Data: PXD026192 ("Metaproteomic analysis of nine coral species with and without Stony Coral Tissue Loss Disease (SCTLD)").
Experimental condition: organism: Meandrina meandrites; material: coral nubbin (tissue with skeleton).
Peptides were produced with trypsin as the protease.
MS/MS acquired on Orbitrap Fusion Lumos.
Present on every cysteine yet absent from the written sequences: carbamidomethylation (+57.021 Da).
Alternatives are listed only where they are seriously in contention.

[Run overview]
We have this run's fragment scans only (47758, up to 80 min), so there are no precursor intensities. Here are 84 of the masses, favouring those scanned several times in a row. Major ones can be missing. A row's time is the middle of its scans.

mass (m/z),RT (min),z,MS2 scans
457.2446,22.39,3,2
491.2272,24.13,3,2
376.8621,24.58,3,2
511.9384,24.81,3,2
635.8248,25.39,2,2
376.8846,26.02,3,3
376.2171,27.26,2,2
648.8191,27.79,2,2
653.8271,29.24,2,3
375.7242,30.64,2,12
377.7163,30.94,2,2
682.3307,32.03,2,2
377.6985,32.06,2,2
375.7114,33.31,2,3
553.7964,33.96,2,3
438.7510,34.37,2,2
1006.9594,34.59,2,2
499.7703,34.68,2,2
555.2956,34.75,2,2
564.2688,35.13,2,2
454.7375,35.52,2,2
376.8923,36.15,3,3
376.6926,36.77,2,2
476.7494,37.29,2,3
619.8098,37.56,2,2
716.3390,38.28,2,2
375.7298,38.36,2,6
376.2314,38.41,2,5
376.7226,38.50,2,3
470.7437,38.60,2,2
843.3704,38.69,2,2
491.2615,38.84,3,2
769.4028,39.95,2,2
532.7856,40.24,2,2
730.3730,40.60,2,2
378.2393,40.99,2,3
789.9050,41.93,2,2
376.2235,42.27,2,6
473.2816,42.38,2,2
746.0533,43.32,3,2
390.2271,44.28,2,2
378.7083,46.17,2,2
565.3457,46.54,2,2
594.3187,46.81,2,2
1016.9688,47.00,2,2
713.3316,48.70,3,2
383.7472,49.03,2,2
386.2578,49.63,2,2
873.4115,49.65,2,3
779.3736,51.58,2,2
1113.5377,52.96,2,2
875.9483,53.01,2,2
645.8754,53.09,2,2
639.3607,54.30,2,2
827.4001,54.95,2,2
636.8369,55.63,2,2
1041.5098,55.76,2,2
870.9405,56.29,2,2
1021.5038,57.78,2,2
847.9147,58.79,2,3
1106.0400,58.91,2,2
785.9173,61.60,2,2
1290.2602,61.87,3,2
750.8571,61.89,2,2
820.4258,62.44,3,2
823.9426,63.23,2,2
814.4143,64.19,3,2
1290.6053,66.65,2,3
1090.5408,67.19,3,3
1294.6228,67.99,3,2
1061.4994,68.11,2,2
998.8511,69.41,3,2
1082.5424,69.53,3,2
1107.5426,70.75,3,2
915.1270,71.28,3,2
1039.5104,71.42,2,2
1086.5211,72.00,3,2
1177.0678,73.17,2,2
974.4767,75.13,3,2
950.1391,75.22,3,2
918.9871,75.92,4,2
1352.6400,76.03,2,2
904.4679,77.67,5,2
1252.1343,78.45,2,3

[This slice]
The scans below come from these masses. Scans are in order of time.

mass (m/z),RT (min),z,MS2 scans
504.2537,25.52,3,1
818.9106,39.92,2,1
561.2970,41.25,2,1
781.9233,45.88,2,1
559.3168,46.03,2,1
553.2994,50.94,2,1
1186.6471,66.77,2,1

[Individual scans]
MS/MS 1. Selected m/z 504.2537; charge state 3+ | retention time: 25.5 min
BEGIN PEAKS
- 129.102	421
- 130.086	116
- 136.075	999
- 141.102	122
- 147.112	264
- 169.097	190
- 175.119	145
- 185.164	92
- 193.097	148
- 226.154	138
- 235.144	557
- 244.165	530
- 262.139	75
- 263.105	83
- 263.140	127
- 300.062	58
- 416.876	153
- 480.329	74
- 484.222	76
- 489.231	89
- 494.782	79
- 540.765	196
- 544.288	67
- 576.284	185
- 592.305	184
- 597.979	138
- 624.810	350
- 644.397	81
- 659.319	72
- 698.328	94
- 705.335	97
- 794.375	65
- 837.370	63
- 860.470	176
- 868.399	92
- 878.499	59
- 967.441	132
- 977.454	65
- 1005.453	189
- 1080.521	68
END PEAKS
Interpreted peaks:
y1-H2O+: 129.102
y1-NH3+: 130.086
imm. Y: 136.075
internal PA-CO: 141.102
y1+: 147.112
internal PA: 169.097
y2-H2O+: 226.154
a2+: 235.144
y2+: 244.165
b2+: 263.140
y11+++: 416.876
y8++: 484.222
y9++: 540.765
y4+: 544.288
y10++: 576.284
y11++: 624.810
y5+: 659.319
y8+: 967.441
y9+: 1080.521
Suggested sequence: VYPALGNHDYHPK
Estimated confidence: 0.99
Other candidates: none

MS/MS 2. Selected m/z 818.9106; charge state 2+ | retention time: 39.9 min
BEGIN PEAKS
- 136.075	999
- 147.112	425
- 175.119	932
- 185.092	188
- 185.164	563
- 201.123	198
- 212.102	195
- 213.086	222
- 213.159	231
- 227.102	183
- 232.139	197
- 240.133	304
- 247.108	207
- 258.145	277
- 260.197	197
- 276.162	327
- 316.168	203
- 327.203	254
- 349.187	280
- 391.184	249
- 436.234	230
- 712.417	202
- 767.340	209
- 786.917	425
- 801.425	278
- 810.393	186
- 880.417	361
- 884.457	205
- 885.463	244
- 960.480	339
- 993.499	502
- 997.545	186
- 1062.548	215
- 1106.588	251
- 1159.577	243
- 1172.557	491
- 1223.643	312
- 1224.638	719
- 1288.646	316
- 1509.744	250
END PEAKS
Interpreted peaks:
y1+: 175.119
b2-H2O+: 240.133
b2+: 258.145
y3+: 436.234
y6+: 767.340
p-NH3++: 810.393
y7+: 880.417
y8+: 993.499
y9+: 1106.588
Suggested sequence: KEASDIILTDDNFR
Estimated confidence: 0.99
Other candidates: none

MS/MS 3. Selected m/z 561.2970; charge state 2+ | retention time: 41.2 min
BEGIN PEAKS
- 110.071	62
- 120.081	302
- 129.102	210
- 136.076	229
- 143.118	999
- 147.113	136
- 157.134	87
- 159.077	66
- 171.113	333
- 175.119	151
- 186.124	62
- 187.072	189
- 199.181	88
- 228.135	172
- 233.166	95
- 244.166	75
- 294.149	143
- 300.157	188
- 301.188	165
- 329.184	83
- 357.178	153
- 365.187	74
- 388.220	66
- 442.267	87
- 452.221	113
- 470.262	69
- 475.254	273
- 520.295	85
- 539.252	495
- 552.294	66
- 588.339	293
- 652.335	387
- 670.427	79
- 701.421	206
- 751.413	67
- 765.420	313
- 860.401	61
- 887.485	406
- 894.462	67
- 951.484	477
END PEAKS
Interpreted peaks:
y1-H2O+: 129.102
a2+: 143.118
y1+: 147.113
internal SA: 159.077
b2+: 171.113
internal GE: 187.072
b3+: 228.135
y2+: 294.149
internal IGE: 300.157
y3-CH4SO+: 301.188
a4+: 329.184
b4+: 357.178
y3+: 365.187
y4-CH4SO+: 388.220
a5+: 442.267
y4+: 452.221
b5+: 470.262
y5-CH4SO+: 475.254
y5+: 539.252
p-H2O++: 552.294
y6-CH4SO+: 588.339
y6+: 652.335
y7-CH4SO+: 701.421
y7+: 765.420
y9-CH4SO+: 887.485
y8+: 894.462
y9+: 951.484
Suggested sequence: GIGELISSAM[Oxidation]K
Estimated confidence: 0.99
Other candidates: none

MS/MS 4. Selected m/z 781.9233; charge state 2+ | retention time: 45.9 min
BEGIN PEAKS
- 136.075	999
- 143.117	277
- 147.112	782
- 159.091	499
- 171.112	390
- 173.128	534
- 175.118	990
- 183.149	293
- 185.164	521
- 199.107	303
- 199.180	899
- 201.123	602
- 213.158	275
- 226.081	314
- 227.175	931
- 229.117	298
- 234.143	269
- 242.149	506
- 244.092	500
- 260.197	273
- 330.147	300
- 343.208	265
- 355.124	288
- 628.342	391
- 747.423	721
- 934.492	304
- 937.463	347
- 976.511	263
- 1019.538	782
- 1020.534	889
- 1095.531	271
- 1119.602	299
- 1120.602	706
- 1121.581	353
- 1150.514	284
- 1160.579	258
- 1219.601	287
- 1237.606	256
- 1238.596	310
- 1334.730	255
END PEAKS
Interpreted peaks:
y1+: 147.112
a2+: 199.180
b2+: 227.175
y2+: 234.143
internal VAA: 242.149
y9+: 937.463
y11+: 1095.531
y13-H2O+: 1219.601
y13+: 1237.606
Suggested sequence: LIVAAGTGEFEAGISK
Estimated confidence: 0.80
Other candidates: none of these [0.20]

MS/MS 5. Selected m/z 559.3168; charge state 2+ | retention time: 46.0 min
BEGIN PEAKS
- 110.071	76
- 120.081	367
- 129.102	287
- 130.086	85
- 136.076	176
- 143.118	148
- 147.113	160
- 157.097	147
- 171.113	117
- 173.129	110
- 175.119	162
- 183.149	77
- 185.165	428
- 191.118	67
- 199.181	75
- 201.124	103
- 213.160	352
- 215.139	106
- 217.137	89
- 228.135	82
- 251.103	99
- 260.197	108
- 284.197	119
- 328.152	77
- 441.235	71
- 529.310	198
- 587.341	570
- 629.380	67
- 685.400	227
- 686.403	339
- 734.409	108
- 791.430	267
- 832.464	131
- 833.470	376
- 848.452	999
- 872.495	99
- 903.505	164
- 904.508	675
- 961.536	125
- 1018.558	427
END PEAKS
Interpreted peaks:
imm. F: 120.081
a2+: 129.102
y1-NH3+: 130.086
internal GL-CO: 143.118
y1+: 147.113
b2+: 157.097
internal GL: 171.113
internal GLG: 228.135
y2+: 260.197
internal PTE: 328.152
internal PTEL: 441.235
y5+: 587.341
y6+: 734.409
y7+: 791.430
y8+: 848.452
y9+: 961.536
y10+: 1018.558
Suggested sequence: VGLGGFPTELK
Estimated confidence: 0.99
Other candidates: none

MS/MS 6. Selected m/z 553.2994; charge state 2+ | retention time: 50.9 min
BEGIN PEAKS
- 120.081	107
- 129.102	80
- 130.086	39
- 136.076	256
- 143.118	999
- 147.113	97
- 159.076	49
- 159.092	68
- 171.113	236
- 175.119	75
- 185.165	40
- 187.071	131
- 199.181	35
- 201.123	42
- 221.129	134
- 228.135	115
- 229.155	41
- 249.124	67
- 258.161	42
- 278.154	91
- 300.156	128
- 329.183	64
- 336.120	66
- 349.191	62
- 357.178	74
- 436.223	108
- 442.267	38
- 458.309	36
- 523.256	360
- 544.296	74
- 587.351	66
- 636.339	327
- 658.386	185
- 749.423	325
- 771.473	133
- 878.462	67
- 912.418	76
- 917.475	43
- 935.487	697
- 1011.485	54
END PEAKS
Against scan 3, this peptide measures about 16.00 Da lighter. The peaks in common include that scan's b2+, b3+, b4+ and y1+. Moved by the same mass: that scan's y2+ to 278.154, y3+ to 349.191, y4+ to 436.223, y5+ to 523.256, y6+ to 636.339.
Interpreted peaks:
y1-H2O+: 129.102
y1-NH3+: 130.086
a2+: 143.118
y1+: 147.113
internal SA: 159.076
b2+: 171.113
internal GE: 187.071
internal IS: 201.123
b3+: 228.135
y2+: 278.154
internal IGE: 300.156
a4+: 329.183
y3+: 349.191
b4+: 357.178
y4+: 436.223
y5+: 523.256
p-H2O++: 544.296
y6+: 636.339
y7+: 749.423
y8+: 878.462
y9-H2O+: 917.475
y9+: 935.487
Suggested sequence: GIGELISSAMK
Estimated confidence: 0.99
Other candidates: none

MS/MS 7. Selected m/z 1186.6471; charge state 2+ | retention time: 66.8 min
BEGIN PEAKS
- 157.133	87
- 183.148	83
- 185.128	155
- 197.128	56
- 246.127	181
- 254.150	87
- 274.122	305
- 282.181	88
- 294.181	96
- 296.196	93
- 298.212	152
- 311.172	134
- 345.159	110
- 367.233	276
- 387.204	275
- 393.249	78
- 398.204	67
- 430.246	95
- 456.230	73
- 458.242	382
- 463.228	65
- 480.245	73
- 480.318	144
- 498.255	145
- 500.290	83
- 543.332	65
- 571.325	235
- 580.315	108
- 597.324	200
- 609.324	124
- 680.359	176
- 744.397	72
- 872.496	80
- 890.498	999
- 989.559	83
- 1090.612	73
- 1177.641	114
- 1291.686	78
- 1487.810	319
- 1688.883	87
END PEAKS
Interpreted peaks:
a2+: 157.133
b2+: 185.128
internal PV: 197.128
internal IC-CO: 246.127
internal IC: 274.122
internal PIA: 282.181
y2+: 294.181
b3+: 298.212
internal NPV: 311.172
internal IIC: 387.204
y3+: 393.249
internal SNPV: 398.204
a4+: 430.246
b4+: 458.242
internal PIASE: 498.255
internal IICI: 500.290
a5+: 543.332
b5+: 571.325
y11-H2O++: 580.315
internal PIASEV: 597.324
y5+: 609.324
y6+: 680.359
y8+: 890.498
y9+: 989.559
y10+: 1090.612
y11+: 1177.641
y12+: 1291.686
y14+: 1487.810
y16+: 1688.883
Suggested sequence: AIICIISNPVNSTVPIASEVFK
Estimated confidence: 0.99
Other candidates: none

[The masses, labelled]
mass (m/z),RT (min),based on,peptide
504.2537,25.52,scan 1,VYPALGNHDYHPK
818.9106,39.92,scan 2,KEASDIILTDDNFR
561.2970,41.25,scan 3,GIGELISSAM[Oxidation]K
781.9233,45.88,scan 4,LIVAAGTGEFEAGISK (uncertain)
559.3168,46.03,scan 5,VGLGGFPTELK
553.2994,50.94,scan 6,GIGELISSAMK
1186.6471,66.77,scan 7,AIICIISNPVNSTVPIASEVFK